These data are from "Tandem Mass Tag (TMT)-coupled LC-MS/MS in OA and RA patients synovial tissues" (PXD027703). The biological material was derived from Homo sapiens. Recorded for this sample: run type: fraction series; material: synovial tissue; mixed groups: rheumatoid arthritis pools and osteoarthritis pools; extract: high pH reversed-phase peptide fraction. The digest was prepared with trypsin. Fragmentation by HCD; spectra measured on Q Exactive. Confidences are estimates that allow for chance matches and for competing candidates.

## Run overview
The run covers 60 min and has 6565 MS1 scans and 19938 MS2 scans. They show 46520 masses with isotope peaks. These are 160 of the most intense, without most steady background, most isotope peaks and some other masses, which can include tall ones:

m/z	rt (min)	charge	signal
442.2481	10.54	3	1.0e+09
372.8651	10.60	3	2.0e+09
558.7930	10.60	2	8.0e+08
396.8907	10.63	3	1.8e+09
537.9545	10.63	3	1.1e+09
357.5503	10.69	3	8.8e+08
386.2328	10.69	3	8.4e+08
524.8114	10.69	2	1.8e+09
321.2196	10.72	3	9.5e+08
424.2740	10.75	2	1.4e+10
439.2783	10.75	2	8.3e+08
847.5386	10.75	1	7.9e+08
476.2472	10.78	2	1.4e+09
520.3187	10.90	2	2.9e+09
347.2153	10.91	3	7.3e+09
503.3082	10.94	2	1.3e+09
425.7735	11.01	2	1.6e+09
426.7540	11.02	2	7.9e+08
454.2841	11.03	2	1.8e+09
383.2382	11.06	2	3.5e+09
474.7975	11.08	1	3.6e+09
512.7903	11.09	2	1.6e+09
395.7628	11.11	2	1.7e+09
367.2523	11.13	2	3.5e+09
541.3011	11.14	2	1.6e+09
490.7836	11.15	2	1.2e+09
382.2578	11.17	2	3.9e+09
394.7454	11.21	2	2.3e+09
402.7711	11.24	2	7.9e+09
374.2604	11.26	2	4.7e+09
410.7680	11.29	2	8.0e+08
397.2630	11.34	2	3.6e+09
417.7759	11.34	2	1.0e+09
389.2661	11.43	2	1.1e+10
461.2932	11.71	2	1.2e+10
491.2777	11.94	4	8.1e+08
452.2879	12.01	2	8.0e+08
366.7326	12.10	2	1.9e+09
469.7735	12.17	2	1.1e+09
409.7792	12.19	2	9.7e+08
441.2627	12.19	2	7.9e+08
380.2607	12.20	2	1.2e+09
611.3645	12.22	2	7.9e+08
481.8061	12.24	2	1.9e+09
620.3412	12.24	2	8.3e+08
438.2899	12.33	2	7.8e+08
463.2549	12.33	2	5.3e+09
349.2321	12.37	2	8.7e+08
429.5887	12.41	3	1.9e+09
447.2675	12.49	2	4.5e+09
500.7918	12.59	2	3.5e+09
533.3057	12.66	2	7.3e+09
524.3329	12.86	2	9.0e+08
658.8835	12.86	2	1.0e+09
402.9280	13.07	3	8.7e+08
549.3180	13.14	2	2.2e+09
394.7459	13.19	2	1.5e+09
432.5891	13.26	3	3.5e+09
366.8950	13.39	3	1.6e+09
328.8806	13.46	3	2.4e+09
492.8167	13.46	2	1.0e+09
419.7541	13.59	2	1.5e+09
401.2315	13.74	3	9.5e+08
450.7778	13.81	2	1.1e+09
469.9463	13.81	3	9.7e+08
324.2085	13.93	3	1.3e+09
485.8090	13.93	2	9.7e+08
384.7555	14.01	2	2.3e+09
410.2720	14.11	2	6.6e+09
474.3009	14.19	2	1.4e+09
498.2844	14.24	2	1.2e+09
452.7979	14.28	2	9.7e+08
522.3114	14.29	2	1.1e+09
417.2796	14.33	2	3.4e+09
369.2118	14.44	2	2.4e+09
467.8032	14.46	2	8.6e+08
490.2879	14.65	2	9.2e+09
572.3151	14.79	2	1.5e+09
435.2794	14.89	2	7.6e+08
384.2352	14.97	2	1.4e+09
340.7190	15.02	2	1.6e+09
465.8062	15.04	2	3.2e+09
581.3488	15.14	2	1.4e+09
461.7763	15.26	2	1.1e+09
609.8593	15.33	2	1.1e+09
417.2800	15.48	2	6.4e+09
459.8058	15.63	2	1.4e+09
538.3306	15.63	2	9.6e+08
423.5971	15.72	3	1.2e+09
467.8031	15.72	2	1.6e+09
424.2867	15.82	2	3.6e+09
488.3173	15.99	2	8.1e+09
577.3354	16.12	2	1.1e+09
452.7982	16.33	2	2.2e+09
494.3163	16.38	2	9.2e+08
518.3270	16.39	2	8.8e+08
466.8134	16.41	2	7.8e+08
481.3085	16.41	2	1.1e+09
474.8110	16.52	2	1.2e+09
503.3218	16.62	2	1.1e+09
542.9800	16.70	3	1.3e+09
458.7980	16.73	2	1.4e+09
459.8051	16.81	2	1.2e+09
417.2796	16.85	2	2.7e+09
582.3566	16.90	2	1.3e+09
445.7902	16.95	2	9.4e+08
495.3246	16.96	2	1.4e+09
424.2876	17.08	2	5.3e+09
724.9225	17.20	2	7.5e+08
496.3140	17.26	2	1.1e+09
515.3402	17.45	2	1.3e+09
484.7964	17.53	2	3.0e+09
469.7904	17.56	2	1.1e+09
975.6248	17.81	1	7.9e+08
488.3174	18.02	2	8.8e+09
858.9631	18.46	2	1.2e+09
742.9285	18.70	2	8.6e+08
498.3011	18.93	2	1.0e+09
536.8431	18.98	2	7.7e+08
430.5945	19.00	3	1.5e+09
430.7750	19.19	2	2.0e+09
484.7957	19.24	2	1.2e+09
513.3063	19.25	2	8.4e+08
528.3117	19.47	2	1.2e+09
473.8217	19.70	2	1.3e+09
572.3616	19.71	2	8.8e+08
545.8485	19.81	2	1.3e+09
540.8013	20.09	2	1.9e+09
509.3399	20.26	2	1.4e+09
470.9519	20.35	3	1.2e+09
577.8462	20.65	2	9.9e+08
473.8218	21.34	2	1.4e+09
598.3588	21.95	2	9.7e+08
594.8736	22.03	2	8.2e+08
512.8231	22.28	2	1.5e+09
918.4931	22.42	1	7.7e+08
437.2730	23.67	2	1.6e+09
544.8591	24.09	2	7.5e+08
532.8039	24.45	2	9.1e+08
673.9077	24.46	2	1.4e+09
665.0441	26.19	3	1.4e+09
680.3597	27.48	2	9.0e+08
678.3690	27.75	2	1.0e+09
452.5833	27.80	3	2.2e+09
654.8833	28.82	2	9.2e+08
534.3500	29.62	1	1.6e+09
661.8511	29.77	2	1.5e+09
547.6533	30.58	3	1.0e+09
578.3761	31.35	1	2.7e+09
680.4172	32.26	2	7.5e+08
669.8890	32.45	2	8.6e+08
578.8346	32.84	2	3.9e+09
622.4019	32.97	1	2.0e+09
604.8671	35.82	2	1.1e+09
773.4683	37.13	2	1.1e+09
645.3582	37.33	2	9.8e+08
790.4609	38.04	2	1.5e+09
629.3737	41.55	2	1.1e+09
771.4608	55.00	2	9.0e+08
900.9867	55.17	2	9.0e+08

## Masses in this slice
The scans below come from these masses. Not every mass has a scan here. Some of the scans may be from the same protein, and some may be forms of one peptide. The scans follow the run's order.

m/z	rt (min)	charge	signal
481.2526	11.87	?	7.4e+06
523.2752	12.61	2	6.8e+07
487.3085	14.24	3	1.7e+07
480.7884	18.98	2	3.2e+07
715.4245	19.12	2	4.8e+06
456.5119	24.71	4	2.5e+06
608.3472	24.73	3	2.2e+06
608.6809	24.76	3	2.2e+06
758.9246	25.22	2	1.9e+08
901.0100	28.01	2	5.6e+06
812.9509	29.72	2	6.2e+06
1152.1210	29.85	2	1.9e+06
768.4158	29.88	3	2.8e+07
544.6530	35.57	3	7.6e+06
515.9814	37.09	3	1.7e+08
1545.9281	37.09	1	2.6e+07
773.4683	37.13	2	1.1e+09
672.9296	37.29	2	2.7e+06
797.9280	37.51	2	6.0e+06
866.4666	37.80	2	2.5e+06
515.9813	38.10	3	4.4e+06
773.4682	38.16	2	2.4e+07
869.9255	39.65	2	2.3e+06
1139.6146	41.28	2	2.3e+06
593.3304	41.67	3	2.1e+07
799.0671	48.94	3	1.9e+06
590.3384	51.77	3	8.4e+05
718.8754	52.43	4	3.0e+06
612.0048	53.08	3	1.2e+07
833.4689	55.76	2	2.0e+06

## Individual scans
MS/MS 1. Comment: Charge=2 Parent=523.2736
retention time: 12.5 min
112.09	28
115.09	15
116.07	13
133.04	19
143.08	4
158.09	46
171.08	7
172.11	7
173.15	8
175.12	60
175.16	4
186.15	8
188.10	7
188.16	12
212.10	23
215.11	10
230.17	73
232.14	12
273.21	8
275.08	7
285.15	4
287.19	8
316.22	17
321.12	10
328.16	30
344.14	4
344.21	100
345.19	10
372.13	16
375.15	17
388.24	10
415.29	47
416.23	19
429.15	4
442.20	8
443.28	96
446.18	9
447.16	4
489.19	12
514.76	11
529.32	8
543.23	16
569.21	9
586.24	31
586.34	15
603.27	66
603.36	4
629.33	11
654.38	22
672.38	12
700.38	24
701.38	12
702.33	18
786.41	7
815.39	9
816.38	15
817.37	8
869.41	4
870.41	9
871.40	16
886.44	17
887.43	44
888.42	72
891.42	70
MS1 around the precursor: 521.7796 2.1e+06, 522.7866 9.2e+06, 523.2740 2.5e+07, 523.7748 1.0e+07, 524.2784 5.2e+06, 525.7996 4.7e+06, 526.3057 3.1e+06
Proposed sequence: (+229.16)-NVPNC(+57.02)GR [firm, 99%]
From: Fibulin-1 (FBLN1, P23142)
Fragment assignments: 175.12 -> y1 | 232.14 -> y2 | 603.27 -> y5 | 702.33 -> y6 | 344.21 -> b1 | 443.28 -> b2 | 654.38 -> b4 | 158.09 -> y1-NH3 | 215.11 -> y2-NH3 | 375.15 -> y3-NH3 | 489.19 -> y4-NH3 | 586.24 -> y5-NH3 | 316.22 -> a1 | 415.29 -> a2 | 514.76 -> prec-NH3^2 | 212.10 -> int PN | 275.08 -> int NC(+57.02) | 372.13 -> int PNC(+57.02) | 429.15 -> int PNC(+57.02)G | 112.09 -> imm(R-NH3) | 133.04 -> imm(C(cam)) | 230.17 -> whole tag

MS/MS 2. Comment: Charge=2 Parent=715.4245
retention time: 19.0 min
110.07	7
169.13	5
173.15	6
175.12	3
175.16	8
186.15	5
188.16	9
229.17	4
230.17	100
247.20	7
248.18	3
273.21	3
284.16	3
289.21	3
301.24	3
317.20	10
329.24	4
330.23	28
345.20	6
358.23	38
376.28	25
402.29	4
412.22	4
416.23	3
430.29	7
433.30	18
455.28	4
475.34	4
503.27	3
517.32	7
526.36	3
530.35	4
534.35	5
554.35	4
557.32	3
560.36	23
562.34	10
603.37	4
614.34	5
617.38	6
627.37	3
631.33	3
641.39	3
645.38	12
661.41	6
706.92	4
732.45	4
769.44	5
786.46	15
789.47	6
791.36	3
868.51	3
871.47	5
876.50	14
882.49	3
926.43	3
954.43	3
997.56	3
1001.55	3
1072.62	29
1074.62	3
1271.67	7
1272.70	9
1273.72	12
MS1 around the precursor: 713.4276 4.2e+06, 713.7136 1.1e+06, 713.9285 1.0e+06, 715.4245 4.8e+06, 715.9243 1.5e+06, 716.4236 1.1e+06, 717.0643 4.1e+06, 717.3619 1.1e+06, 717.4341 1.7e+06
Proposed sequence: (+229.16)-QPVSGAVEGK(+229.16) [firm, 99%]
From: Caveolae-associated protein 2 (CAVIN2, O95810)
Fragment assignments: 376.28 -> y1 | 433.30 -> y2 | 562.34 -> y3 | 661.41 -> y4 | 732.45 -> y5 | 789.47 -> y6 | 876.50 -> y7 | 1072.62 -> y9 | 358.23 -> b1 | 455.28 -> b2 | 554.35 -> b3 | 641.39 -> b4 | 769.44 -> b6 | 868.51 -> b7 | 997.56 -> b8 | 330.23 -> a1 | 526.36 -> a3 | 706.92 -> prec-NH3^2 | 284.16 -> int PVS | 412.22 -> int PVSGA | 230.17 -> whole tag

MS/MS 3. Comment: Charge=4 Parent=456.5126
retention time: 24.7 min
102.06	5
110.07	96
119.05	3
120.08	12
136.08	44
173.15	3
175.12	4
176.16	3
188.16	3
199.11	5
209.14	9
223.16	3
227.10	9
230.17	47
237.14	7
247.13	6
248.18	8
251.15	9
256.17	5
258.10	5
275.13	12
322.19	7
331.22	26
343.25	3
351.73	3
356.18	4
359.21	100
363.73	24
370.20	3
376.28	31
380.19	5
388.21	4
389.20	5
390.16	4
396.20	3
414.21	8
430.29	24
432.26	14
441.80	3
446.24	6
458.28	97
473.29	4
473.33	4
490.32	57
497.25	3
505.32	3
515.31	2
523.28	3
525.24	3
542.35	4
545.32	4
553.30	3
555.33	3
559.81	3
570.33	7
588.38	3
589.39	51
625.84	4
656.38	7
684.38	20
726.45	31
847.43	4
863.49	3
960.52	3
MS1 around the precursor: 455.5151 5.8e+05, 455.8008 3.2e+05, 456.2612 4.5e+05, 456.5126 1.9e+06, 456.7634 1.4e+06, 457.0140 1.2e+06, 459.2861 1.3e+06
Proposed sequence: (+229.16)-EVPEYLHHVNK(+229.16) [firm, 99%]
From: Cullin-4B (CUL4B, Q13620)
Fragment assignments: 376.28 -> y1 | 490.32 -> y2 | 589.39 -> y3 | 726.45 -> y4 | 363.73 -> y4^2 | 432.26 -> y5^2 | 570.33 -> y7^2 | 359.21 -> b1 | 458.28 -> b2 | 555.33 -> b3 | 684.38 -> b4 | 960.52 -> b6 | 625.84 -> y8-H2O^2 | 331.22 -> a1 | 430.29 -> a2 | 656.38 -> a4 | 199.11 -> int PE-CO | 209.14 -> int HV-CO | 223.16 -> int LH-CO | 227.10 -> int PE | 237.14 -> int HV | 247.13 -> int HH-CO | 251.15 -> int LH | 275.13 -> int HH | 388.21 -> int LHH | 390.16 -> int PEY | 414.21 -> int YLH | 102.06 -> imm(E) | 110.07 -> imm(H) | 136.08 -> imm(Y) | 230.17 -> whole tag

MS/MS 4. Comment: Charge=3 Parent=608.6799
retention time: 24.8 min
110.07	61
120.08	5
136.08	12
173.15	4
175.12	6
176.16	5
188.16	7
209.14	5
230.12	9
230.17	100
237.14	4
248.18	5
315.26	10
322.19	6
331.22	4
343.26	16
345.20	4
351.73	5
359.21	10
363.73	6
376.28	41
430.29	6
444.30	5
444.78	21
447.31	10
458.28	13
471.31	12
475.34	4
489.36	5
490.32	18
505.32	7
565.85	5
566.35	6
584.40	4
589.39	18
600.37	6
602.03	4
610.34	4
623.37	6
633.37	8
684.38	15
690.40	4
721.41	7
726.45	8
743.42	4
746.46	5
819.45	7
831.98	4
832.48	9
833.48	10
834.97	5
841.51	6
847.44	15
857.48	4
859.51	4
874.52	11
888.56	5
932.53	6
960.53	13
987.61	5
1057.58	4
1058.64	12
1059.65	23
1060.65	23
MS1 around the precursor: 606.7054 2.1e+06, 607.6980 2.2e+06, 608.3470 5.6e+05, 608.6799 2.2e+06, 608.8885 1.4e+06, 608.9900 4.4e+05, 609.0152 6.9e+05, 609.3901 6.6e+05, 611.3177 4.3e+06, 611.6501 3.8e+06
Proposed sequence: (+229.16)-EVPEYLHHVNK(+229.16) as its M+1 isotope [firm, 99%]
From: Cullin-4B (CUL4B, Q13620)
Fragment assignments: 376.28 -> y1 | 490.32 -> y2 | 589.39 -> y3 | 726.45 -> y4 | 363.73 -> y4^2 | 359.21 -> b1 | 458.28 -> b2 | 684.38 -> b4 | 847.44 -> b5 | 960.53 -> b6 | 331.22 -> a1 | 430.29 -> a2 | 819.45 -> a5 | 932.53 -> a6 | 110.07 -> imm(H) | 136.08 -> imm(Y) | 230.17 -> whole tag

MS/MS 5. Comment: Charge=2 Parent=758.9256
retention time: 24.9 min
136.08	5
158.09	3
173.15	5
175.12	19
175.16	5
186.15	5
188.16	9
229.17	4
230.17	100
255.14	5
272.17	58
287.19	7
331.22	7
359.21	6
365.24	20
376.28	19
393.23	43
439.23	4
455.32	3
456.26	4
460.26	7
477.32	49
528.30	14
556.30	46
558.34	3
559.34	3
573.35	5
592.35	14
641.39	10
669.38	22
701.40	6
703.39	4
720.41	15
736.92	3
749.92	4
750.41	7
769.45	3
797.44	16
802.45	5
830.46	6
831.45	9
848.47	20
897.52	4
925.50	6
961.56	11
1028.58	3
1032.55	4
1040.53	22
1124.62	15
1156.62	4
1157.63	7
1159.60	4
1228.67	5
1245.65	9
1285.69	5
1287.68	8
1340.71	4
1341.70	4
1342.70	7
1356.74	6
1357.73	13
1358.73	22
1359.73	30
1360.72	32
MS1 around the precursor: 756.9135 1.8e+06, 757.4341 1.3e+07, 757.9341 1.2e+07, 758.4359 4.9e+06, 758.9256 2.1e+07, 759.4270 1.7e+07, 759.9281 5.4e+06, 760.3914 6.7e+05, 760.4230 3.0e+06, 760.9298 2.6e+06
Proposed sequence: (+229.16)-YYIQQDTK(+229.16) [firm, 99%]
From: Annexin A2 (ANXA2, P07355) (or a close relative)
Fragment assignments: 376.28 -> y1 | 477.32 -> y2 | 592.35 -> y3 | 720.41 -> y4 | 848.47 -> y5 | 961.56 -> y6 | 1124.62 -> y7 | 393.23 -> b1 | 556.30 -> b2 | 669.38 -> b3 | 797.44 -> b4 | 925.50 -> b5 | 1040.53 -> b6 | 703.39 -> y4-NH3 | 830.46 -> y5-H2O | 831.45 -> y5-NH3 | 365.24 -> a1 | 528.30 -> a2 | 641.39 -> a3 | 769.45 -> a4 | 749.92 -> prec-H2O^2 | 750.41 -> prec-NH3^2 | 136.08 -> imm(Y) | 230.17 -> whole tag

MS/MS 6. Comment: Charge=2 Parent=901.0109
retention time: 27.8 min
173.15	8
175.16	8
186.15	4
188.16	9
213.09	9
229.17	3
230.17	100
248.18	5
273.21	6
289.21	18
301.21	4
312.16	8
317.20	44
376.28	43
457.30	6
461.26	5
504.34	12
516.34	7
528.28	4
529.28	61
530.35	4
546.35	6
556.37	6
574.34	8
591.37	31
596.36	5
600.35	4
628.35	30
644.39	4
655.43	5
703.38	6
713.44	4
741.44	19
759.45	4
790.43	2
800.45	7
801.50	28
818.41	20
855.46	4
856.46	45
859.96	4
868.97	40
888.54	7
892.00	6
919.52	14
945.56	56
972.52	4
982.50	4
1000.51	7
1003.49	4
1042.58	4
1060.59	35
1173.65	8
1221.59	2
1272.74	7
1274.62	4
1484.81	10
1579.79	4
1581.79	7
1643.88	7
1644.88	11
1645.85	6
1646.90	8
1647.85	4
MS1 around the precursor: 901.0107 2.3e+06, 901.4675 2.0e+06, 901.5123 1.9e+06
Proposed sequence: (+229.16)-SPDVIN(+0.98)GSPISQK(+229.16) [firm, 99%]
From: Complement factor H (CFH, P08603)
Fragment assignments: 376.28 -> y1 | 504.34 -> y2 | 591.37 -> y3 | 801.50 -> y5 | 888.54 -> y6 | 945.56 -> y7 | 1060.59 -> y8 | 1272.74 -> y10 | 1484.81 -> y12 | 317.20 -> b1 | 529.28 -> b3 | 628.35 -> b4 | 741.44 -> b5 | 856.46 -> b6 | 1000.51 -> b8 | 574.34 -> y3-NH3 | 1042.58 -> y8-H2O | 982.50 -> b8-H2O | 289.21 -> a1 | 600.35 -> a4 | 713.44 -> a5 | 972.52 -> a8 | 213.09 -> int PD | 312.16 -> int PDV | 230.17 -> whole tag

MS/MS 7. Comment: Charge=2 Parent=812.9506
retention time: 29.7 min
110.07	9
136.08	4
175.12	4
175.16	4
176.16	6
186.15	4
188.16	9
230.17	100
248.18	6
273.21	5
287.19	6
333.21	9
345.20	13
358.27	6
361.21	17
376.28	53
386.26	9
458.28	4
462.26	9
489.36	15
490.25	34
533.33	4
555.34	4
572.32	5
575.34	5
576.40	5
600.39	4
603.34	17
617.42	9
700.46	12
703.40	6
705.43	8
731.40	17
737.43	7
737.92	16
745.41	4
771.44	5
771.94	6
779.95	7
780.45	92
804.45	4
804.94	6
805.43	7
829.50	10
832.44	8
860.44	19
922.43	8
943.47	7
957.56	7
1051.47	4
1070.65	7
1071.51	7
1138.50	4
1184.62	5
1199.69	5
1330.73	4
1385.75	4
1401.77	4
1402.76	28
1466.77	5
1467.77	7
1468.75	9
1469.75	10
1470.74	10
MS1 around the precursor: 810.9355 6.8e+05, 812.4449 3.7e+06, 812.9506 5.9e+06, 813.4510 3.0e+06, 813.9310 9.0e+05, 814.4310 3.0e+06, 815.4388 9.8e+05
Proposed sequence: (+229.16)-MELQEM(+15.99)QLK(+229.16) as its M+1 isotope [good, 90%]
From: Tropomyosin beta chain (TPM2, P07951) (or a close relative)
Fragment assignments: 376.28 -> y1 | 489.36 -> y2 | 617.42 -> y3 | 361.21 -> b1 | 490.25 -> b2 | 603.34 -> b3 | 731.40 -> b4 | 860.44 -> b5 | 358.27 -> y1-H2O | 600.39 -> y3-NH3 | 700.46 -> y4-CH4SO | 829.50 -> y5-CH4SO | 957.56 -> y6-CH4SO | 1070.65 -> y7-CH4SO | 1199.69 -> y8-CH4SO | 943.47 -> b6-CH4SO | 1184.62 -> b8-CH4SO | 333.21 -> a1 | 462.26 -> a2 | 575.34 -> a3 | 703.40 -> a4 | 832.44 -> a5 | 780.45 -> prec-CH4SO^2 | 230.17 -> whole tag

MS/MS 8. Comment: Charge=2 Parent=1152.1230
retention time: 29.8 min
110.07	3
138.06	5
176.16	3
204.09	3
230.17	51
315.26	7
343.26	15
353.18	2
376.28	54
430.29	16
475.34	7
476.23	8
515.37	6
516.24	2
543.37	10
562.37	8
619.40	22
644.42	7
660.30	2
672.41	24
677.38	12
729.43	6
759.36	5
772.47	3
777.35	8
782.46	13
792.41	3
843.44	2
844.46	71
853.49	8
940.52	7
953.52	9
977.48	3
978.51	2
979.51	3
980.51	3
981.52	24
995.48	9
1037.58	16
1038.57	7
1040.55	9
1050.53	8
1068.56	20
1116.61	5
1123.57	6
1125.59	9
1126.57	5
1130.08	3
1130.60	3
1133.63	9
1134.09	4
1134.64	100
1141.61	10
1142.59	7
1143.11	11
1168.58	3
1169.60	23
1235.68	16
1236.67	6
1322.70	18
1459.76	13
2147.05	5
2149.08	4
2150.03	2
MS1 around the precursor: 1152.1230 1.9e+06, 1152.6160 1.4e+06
Proposed sequence: (+229.16)-LSLEGDHSTPPSAYGSVK(+229.16) [firm, 99%]
From: Annexin A2 (ANXA2, P07355) (or a close relative)
Fragment assignments: 376.28 -> y1 | 475.34 -> y2 | 562.37 -> y3 | 619.40 -> y4 | 782.46 -> y5 | 853.49 -> y6 | 940.52 -> y7 | 1037.58 -> y8 | 1134.64 -> y9 | 1235.68 -> y10 | 1322.70 -> y11 | 1459.76 -> y12 | 343.26 -> b1 | 430.29 -> b2 | 543.37 -> b3 | 672.41 -> b4 | 729.43 -> b5 | 844.46 -> b6 | 981.52 -> b7 | 1068.56 -> b8 | 1169.60 -> b9 | 1116.61 -> y9-H2O | 1050.53 -> b8-H2O | 315.26 -> a1 | 515.37 -> a3 | 644.42 -> a4 | 953.52 -> a7 | 1040.55 -> a8 | 1141.61 -> a9 | 1143.11 -> prec-H2O^2 | 353.18 -> int PPSA | 516.24 -> int PPSAY | 110.07 -> imm(H) | 230.17 -> whole tag

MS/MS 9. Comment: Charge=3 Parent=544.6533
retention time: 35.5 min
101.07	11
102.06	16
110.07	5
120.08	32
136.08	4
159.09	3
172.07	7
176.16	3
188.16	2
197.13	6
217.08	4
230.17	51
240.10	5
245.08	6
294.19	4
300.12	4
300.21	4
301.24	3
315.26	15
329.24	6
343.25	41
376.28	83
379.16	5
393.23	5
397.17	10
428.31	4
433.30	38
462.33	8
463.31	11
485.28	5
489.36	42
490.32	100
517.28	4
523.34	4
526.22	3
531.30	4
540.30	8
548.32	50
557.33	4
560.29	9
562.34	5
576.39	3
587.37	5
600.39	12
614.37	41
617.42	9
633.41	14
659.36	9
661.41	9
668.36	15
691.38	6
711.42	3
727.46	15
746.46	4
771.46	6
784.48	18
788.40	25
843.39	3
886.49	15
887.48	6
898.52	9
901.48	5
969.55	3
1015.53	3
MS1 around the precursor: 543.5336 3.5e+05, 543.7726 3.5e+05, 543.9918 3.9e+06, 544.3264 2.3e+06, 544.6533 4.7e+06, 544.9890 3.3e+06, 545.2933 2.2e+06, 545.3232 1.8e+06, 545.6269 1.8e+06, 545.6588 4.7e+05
Proposed sequence: not identified

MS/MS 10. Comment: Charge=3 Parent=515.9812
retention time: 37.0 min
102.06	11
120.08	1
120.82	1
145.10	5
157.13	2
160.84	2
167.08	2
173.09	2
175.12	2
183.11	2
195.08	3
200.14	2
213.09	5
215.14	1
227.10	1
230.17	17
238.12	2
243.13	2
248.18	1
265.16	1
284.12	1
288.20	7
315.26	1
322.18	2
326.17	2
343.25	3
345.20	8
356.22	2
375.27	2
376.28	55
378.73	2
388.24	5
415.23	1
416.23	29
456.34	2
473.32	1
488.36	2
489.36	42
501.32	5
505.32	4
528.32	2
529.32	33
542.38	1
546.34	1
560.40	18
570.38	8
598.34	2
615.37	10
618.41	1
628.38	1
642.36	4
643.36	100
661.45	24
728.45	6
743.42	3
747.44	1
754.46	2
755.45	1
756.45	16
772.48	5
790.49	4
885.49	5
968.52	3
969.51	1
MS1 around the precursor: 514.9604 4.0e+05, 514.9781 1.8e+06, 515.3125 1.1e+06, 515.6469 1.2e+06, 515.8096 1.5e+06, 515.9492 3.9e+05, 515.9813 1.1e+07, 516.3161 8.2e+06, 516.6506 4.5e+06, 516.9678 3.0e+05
Proposed sequence: (+229.16)-DALNIETAIK(+229.16) [firm, 99%]
From: Annexin A2 (ANXA2, P07355) (or a close relative)
Fragment assignments: 376.28 -> y1 | 489.36 -> y2 | 560.40 -> y3 | 661.45 -> y4 | 790.49 -> y5 | 345.20 -> b1 | 416.23 -> b2 | 529.32 -> b3 | 643.36 -> b4 | 756.45 -> b5 | 885.49 -> b6 | 542.38 -> y3-H2O | 772.48 -> y5-H2O | 968.52 -> b7-H2O | 969.51 -> b7-NH3 | 388.24 -> a2 | 501.32 -> a3 | 615.37 -> a4 | 728.45 -> a5 | 145.10 -> int TA-CO | 173.09 -> int TA | 215.14 -> int IE-CO | 243.13 -> int IE | 102.06 -> imm(E) | 230.17 -> whole tag

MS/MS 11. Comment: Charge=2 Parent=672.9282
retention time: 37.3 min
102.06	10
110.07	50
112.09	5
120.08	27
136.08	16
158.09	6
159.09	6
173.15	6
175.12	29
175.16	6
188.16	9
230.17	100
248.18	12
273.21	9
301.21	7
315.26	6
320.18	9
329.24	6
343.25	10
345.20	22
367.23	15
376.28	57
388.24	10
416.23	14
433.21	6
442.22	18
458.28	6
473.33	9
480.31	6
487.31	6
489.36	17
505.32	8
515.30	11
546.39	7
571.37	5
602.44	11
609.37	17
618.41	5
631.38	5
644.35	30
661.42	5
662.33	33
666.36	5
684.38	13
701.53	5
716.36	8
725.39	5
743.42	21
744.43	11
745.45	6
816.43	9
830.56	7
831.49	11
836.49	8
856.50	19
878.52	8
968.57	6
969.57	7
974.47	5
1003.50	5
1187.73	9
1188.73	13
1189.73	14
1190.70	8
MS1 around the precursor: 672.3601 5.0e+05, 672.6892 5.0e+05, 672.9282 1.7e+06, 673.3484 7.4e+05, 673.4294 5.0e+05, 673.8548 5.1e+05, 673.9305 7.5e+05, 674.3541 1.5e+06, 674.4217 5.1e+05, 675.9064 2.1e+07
Proposed sequence: (+229.16)-DAVEVLIK(+229.16) [firm, 99%]
From: Uveal autoantigen with coiled-coil domains and ankyrin repeats (UACA, Q9BZF9)
Fragment assignments: 376.28 -> y1 | 489.36 -> y2 | 602.44 -> y3 | 830.56 -> y5 | 345.20 -> b1 | 416.23 -> b2 | 515.30 -> b3 | 644.35 -> b4 | 743.42 -> b5 | 856.50 -> b6 | 969.57 -> b7 | 388.24 -> a2 | 487.31 -> a3 | 102.06 -> imm(E) | 230.17 -> whole tag

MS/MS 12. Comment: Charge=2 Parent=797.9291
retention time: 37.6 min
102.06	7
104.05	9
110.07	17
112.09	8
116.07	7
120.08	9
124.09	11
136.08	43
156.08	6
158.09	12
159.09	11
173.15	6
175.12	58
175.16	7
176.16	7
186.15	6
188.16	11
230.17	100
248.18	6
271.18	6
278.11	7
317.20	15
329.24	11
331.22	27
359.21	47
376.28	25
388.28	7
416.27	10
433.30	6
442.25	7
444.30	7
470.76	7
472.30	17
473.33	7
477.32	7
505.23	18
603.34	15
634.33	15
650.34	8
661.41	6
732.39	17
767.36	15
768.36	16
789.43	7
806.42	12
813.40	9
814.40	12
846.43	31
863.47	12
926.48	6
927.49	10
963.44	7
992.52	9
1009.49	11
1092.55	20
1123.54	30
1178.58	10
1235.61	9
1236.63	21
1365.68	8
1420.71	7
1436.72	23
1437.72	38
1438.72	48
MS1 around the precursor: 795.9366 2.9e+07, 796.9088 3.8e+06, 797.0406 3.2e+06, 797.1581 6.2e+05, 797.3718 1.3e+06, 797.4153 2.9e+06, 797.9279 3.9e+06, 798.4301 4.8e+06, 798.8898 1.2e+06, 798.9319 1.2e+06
Proposed sequence: (+229.16)-EIMENYNIALR [firm, 99%]
From: Complement factor H (CFH, P08603) (or a close relative)
Fragment assignments: 175.12 -> y1 | 863.47 -> y7 | 992.52 -> y8 | 359.21 -> b1 | 472.30 -> b2 | 603.34 -> b3 | 732.39 -> b4 | 846.43 -> b5 | 1009.49 -> b6 | 1123.54 -> b7 | 1236.63 -> b8 | 1420.71 -> b10 | 158.09 -> y1-NH3 | 271.18 -> y2-NH3 | 331.22 -> a1 | 444.30 -> a2 | 102.06 -> imm(E) | 104.05 -> imm(M) | 112.09 -> imm(R-NH3) | 136.08 -> imm(Y) | 230.17 -> whole tag

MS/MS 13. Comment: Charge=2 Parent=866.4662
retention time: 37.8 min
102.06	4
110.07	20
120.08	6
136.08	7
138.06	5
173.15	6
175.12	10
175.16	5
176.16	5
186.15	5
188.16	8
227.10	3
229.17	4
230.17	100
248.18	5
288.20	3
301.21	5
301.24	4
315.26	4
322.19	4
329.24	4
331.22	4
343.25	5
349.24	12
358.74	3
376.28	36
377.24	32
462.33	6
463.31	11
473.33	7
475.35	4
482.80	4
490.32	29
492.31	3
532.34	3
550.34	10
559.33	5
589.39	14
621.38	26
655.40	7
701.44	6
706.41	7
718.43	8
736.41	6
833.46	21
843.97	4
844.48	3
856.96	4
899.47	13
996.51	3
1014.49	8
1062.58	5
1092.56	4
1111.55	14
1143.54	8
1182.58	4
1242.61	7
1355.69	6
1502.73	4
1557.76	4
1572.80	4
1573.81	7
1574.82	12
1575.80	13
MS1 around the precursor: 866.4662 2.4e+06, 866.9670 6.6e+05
Proposed sequence: (+229.16)-FLVEDYDASSK(+229.16) [firm, 99%]
From: 1-phosphatidylinositol 4,5-bisphosphate phosphodiesterase delta-1 (PLCD1, P51178)
Fragment assignments: 376.28 -> y1 | 463.31 -> y2 | 550.34 -> y3 | 621.38 -> y4 | 736.41 -> y5 | 899.47 -> y6 | 1014.49 -> y7 | 1143.54 -> y8 | 1242.61 -> y9 | 1355.69 -> y10 | 377.24 -> b1 | 490.32 -> b2 | 589.39 -> b3 | 718.43 -> b4 | 833.46 -> b5 | 1111.55 -> b7 | 1182.58 -> b8 | 349.24 -> a1 | 462.33 -> a2 | 102.06 -> imm(E) | 120.08 -> imm(F) | 136.08 -> imm(Y) | 230.17 -> whole tag

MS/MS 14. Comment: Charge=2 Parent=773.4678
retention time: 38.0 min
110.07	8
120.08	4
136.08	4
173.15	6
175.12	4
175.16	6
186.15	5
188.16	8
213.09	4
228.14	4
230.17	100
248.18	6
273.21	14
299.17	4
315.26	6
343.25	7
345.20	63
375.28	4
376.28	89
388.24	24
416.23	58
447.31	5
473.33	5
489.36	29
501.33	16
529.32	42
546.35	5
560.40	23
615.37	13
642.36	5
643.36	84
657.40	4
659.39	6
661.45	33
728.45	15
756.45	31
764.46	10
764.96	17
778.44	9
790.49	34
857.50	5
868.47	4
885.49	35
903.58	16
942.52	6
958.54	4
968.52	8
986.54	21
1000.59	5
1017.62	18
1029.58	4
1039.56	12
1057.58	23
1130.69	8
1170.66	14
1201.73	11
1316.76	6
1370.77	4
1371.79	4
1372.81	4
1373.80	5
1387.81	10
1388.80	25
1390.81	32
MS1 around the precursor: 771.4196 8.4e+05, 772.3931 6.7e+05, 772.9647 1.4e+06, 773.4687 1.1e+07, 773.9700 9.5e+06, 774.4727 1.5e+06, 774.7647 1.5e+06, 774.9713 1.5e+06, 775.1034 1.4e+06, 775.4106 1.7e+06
Same neutral mass as scan 10, at another charge. Shared peaks include that scan's b4, b5, b6, y1, y2, y3, y4 and y5.
Proposed sequence: (+229.16)-DALNIETAIK(+229.16) [firm, 99%]
From: Annexin A2 (ANXA2, P07355) (or a close relative)
Fragment assignments: 376.28 -> y1 | 489.36 -> y2 | 560.40 -> y3 | 661.45 -> y4 | 790.49 -> y5 | 903.58 -> y6 | 1017.62 -> y7 | 1130.69 -> y8 | 1201.73 -> y9 | 345.20 -> b1 | 416.23 -> b2 | 529.32 -> b3 | 643.36 -> b4 | 756.45 -> b5 | 885.49 -> b6 | 986.54 -> b7 | 1057.58 -> b8 | 1170.66 -> b9 | 1000.59 -> y7-NH3 | 868.47 -> b6-NH3 | 968.52 -> b7-H2O | 1039.56 -> b8-H2O | 388.24 -> a2 | 501.33 -> a3 | 615.37 -> a4 | 728.45 -> a5 | 857.50 -> a6 | 958.54 -> a7 | 1029.58 -> a8 | 764.46 -> prec-H2O^2 | 764.96 -> prec-NH3^2 | 228.14 -> int LN | 299.17 -> int ALN | 230.17 -> whole tag

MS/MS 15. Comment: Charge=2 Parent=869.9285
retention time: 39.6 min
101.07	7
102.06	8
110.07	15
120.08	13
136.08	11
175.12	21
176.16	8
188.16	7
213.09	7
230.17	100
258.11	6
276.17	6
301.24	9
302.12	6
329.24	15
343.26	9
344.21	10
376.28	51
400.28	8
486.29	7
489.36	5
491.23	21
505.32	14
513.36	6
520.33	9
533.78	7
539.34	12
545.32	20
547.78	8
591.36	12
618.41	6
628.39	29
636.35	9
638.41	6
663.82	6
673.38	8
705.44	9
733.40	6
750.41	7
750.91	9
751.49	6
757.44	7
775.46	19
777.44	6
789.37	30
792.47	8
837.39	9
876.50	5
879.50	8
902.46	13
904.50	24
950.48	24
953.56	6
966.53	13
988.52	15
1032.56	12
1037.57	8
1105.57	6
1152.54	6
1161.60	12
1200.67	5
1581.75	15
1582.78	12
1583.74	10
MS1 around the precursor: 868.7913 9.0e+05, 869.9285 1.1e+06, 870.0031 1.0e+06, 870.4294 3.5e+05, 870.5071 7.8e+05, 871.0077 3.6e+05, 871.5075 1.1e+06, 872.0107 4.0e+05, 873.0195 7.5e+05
Proposed sequence: (+229.16)-NGWSDLPIC(+57.02)YER [fair, 75%]
From: Complement factor H (CFH, P08603), if the peptide is right
Fragment assignments: 175.12 -> y1 | 837.39 -> y6 | 950.48 -> y7 | 1152.54 -> y9 | 344.21 -> b1 | 789.37 -> b5 | 902.46 -> b6 | 102.06 -> imm(E) | 136.08 -> imm(Y) | 230.17 -> whole tag

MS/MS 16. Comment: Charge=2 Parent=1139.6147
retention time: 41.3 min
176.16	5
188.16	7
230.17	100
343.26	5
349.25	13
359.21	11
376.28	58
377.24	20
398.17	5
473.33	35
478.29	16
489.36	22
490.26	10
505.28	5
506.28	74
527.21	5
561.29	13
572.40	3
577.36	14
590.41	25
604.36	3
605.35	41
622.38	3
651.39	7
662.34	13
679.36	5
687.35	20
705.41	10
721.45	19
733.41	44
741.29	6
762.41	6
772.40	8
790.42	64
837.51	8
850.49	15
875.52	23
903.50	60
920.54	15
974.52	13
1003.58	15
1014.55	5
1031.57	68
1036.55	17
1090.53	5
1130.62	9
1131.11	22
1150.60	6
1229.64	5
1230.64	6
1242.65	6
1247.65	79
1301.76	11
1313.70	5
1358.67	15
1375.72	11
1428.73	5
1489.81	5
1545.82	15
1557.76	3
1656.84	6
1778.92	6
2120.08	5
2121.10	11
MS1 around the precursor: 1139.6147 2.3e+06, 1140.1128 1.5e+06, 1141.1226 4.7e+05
Proposed sequence: (+229.16)-FEVQGLQPNGEEMTLK(+229.16) [firm, 99%]
From: Ubiquitin-like modifier-activating enzyme 1 (UBA1, P22314)
Fragment assignments: 376.28 -> y1 | 489.36 -> y2 | 590.41 -> y3 | 721.45 -> y4 | 850.49 -> y5 | 1036.55 -> y7 | 1150.60 -> y8 | 1247.65 -> y9 | 1375.72 -> y10 | 1545.82 -> y12 | 377.24 -> b1 | 506.28 -> b2 | 605.35 -> b3 | 733.41 -> b4 | 790.42 -> b5 | 903.50 -> b6 | 1031.57 -> b7 | 1428.73 -> b11 | 1557.76 -> b12 | 572.40 -> y3-H2O | 1229.64 -> y9-H2O | 1358.67 -> y10-NH3 | 679.36 -> y10-H2O^2 | 1656.84 -> y13-NH3 | 1014.55 -> b7-NH3 | 349.25 -> a1 | 478.29 -> a2 | 577.36 -> a3 | 705.41 -> a4 | 875.52 -> a6 | 1003.58 -> a7 | 1130.62 -> prec-H2O^2 | 1131.11 -> prec-NH3^2 | 527.21 -> int PNGEE | 230.17 -> whole tag | 1230.64 -> y9-H2O+i

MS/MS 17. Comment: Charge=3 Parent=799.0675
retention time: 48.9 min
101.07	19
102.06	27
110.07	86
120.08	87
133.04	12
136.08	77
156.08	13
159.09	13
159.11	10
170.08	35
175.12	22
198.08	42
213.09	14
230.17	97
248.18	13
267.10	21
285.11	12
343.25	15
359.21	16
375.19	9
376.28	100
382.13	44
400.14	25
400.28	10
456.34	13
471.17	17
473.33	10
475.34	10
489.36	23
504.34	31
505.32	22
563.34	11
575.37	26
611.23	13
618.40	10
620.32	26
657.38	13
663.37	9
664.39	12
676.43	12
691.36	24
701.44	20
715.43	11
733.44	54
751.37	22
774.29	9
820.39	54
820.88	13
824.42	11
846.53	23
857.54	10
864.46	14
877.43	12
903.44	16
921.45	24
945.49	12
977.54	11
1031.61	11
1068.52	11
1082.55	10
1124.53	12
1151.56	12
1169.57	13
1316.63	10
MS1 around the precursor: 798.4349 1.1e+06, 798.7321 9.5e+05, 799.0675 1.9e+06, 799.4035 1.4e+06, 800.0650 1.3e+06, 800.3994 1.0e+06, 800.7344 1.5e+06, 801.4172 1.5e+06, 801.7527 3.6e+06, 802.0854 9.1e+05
Proposed sequence: none found

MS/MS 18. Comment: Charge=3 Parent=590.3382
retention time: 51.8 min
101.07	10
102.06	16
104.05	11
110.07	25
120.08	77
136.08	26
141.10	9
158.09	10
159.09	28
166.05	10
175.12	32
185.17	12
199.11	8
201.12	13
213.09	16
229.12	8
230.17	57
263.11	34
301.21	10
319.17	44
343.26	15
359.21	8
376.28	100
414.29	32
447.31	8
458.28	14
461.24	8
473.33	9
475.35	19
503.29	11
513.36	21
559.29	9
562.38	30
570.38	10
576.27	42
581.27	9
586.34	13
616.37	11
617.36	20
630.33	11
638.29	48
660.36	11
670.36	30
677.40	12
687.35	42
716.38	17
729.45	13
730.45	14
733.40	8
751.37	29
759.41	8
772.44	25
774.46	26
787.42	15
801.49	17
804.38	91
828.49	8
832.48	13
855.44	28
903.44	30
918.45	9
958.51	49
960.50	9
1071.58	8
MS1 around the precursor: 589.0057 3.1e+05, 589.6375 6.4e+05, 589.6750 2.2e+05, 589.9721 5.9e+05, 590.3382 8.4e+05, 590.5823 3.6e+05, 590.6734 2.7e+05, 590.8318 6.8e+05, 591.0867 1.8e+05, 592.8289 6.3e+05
Proposed sequence: (+229.16)-EEAAGPALALSLIER [good, 90%]
From: 1-phosphatidylinositol 4,5-bisphosphate phosphodiesterase delta-1 (PLCD1, P51178)
Fragment assignments: 175.12 -> y1 | 617.36 -> y5 | 730.45 -> y6 | 801.49 -> y7 | 359.21 -> b1 | 559.29 -> b3 | 630.33 -> b4 | 687.35 -> b5 | 855.44 -> b7 | 158.09 -> y1-NH3 | 102.06 -> imm(E) | 230.17 -> whole tag

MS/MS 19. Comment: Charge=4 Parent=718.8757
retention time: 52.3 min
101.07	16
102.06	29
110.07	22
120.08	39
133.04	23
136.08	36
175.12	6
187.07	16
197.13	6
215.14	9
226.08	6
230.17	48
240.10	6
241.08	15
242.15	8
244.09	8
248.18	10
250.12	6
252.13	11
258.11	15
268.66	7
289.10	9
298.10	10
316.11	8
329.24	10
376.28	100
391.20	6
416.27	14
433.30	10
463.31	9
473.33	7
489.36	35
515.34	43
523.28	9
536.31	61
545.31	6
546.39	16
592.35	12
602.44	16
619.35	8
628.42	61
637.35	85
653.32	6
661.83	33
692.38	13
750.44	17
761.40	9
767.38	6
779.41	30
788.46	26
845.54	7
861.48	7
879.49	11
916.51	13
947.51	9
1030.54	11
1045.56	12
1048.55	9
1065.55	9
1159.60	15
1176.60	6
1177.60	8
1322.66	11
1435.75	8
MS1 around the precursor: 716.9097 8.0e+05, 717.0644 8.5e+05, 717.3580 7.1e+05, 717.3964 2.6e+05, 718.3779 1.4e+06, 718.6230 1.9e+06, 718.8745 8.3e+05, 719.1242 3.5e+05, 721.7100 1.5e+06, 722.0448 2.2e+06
Proposed sequence: (+229.16)-VSVLC(+57.02)QENYLIQEGEEITC(+57.02)K(+229.16) as its M+2 isotope [fair, 65%]; else (+229.16)-VSVLC(+57.02)QENYLIQ(+0.98)EGEEITC(+57.02)K(+229.16) as its M+1 isotope [speculative, 35%]
Either deamidation, or the instrument picked a heavier isotope.
From: Complement factor H (CFH, P08603)
Fragment assignments (first sequence): 376.28 -> y1 | 536.31 -> y2 | 268.66 -> y2^2 | 637.35 -> y3 | 750.44 -> y4 | 879.49 -> y5 | 1065.55 -> y7 | 661.83 -> y9^2 | 329.24 -> b1 | 416.27 -> b2 | 515.34 -> b3 | 628.42 -> b4 | 788.46 -> b5 | 916.51 -> b6 | 1045.56 -> b7 | 1159.60 -> b8 | 1322.66 -> b9 | 1435.75 -> b10 | 619.35 -> y3-H2O | 861.48 -> y5-H2O | 187.07 -> int EG | 197.13 -> int IT-H2O | 215.14 -> int IT | 226.08 -> int EN-H2O | 240.10 -> int QE-H2O | 242.15 -> int IQ | 244.09 -> int EN | 258.11 -> int QE | 289.10 -> int C(+57.02)Q | 298.10 -> int EGE-H2O | 316.11 -> int EGE | 391.20 -> int NYL | 101.07 -> imm(Q) | 102.06 -> imm(E) | 133.04 -> imm(C(cam)) | 136.08 -> imm(Y) | 230.17 -> whole tag

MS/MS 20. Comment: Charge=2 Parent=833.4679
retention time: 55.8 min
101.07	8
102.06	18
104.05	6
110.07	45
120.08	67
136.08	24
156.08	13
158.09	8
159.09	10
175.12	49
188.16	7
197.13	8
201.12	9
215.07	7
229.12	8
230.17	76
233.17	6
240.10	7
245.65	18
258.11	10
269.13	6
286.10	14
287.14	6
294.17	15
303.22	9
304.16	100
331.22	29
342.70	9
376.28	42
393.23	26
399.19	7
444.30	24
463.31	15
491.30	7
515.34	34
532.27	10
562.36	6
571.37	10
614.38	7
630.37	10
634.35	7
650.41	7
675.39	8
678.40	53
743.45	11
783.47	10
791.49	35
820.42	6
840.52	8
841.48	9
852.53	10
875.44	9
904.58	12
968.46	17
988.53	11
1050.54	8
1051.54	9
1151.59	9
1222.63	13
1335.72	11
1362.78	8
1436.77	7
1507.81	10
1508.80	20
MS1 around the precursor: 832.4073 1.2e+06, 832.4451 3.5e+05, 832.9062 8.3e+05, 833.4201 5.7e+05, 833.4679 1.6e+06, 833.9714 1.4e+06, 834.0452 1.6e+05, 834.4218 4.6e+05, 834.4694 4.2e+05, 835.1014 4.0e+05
Proposed sequence: (+229.16)-TLAYIITELDER [firm, 99%]
From: V-type proton ATPase subunit D (ATP6V1D, Q9Y5K8)
Fragment assignments: 175.12 -> y1 | 304.16 -> y2 | 532.27 -> y4 | 875.44 -> y7 | 988.53 -> y8 | 1151.59 -> y9 | 1222.63 -> y10 | 1335.72 -> y11 | 331.22 -> b1 | 444.30 -> b2 | 515.34 -> b3 | 678.40 -> b4 | 791.49 -> b5 | 904.58 -> b6 | 1362.78 -> b10 | 158.09 -> y1-NH3 | 287.14 -> y2-NH3 | 303.22 -> a1 | 650.41 -> a4 | 201.12 -> int LD-CO | 229.12 -> int LD | 102.06 -> imm(E) | 136.08 -> imm(Y) | 230.17 -> whole tag

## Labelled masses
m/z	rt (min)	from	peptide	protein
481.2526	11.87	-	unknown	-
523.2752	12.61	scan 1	(+229.16)-NVPNC(+57.02)GR	FBLN1
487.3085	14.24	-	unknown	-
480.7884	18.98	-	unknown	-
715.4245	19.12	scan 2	(+229.16)-QPVSGAVEGK(+229.16)	CAVIN2
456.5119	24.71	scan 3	(+229.16)-EVPEYLHHVNK(+229.16)	CUL4B
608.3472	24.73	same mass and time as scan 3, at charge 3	(+229.16)-EVPEYLHHVNK(+229.16)	CUL4B
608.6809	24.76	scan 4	(+229.16)-EVPEYLHHVNK(+229.16) as its M+1 isotope	CUL4B
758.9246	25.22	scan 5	(+229.16)-YYIQQDTK(+229.16)	ANXA2 (or a close relative)
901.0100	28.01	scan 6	(+229.16)-SPDVIN(+0.98)GSPISQK(+229.16)	CFH
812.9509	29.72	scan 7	(+229.16)-MELQEM(+15.99)QLK(+229.16) as its M+1 isotope	TPM2 (or a close relative)
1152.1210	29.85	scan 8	(+229.16)-LSLEGDHSTPPSAYGSVK(+229.16)	ANXA2 (or a close relative)
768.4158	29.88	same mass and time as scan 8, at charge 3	(+229.16)-LSLEGDHSTPPSAYGSVK(+229.16)	ANXA2 (or a close relative)
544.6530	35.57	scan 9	unknown	-
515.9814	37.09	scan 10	(+229.16)-DALNIETAIK(+229.16)	ANXA2 (or a close relative)
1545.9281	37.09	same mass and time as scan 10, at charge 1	(+229.16)-DALNIETAIK(+229.16)	ANXA2 (or a close relative)
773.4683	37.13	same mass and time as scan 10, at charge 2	(+229.16)-DALNIETAIK(+229.16)	ANXA2 (or a close relative)
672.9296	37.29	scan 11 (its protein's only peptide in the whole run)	(+229.16)-DAVEVLIK(+229.16)	UACA (rests on one peptide)
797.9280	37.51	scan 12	(+229.16)-EIMENYNIALR	CFH (or a close relative)
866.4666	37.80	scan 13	(+229.16)-FLVEDYDASSK(+229.16)	PLCD1
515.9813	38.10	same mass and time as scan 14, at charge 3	(+229.16)-DALNIETAIK(+229.16)	ANXA2 (or a close relative)
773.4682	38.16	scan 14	(+229.16)-DALNIETAIK(+229.16)	ANXA2 (or a close relative)
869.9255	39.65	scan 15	(+229.16)-NGWSDLPIC(+57.02)YER (uncertain)	CFH, if the peptide is right
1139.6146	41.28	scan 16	(+229.16)-FEVQGLQPNGEEMTLK(+229.16)	UBA1
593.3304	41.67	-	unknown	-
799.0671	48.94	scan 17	unknown	-
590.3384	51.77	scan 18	(+229.16)-EEAAGPALALSLIER	PLCD1
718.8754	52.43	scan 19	(+229.16)-VSVLC(+57.02)QENYLIQEGEEITC(+57.02)K(+229.16) as its M+2 isotope (uncertain)	CFH
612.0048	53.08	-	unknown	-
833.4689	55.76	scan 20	(+229.16)-TLAYIITELDER	ATP6V1D

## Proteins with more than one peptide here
- Scans 5, 8, 10 and 14: 3 peptides of Annexin A2 (ANXA2, P07355). These scans cover residues 11-28, 38-47 and 317-324 of its 339 residues. Each could also come from a close relative.
- Scans 6, 12 and 19: 3 peptides of Complement factor H (CFH, P08603). These scans cover residues 212-224, 835-854 and 1172-1182 of its 1231 residues. 1 of the peptides could also come from a close relative. Scan 15 may belong here too.
- Scans 13 and 18: 2 peptides of 1-phosphatidylinositol 4,5-bisphosphate phosphodiesterase delta-1 (PLCD1, P51178). These scans cover residues 243-257 and 702-712 of its 756 residues.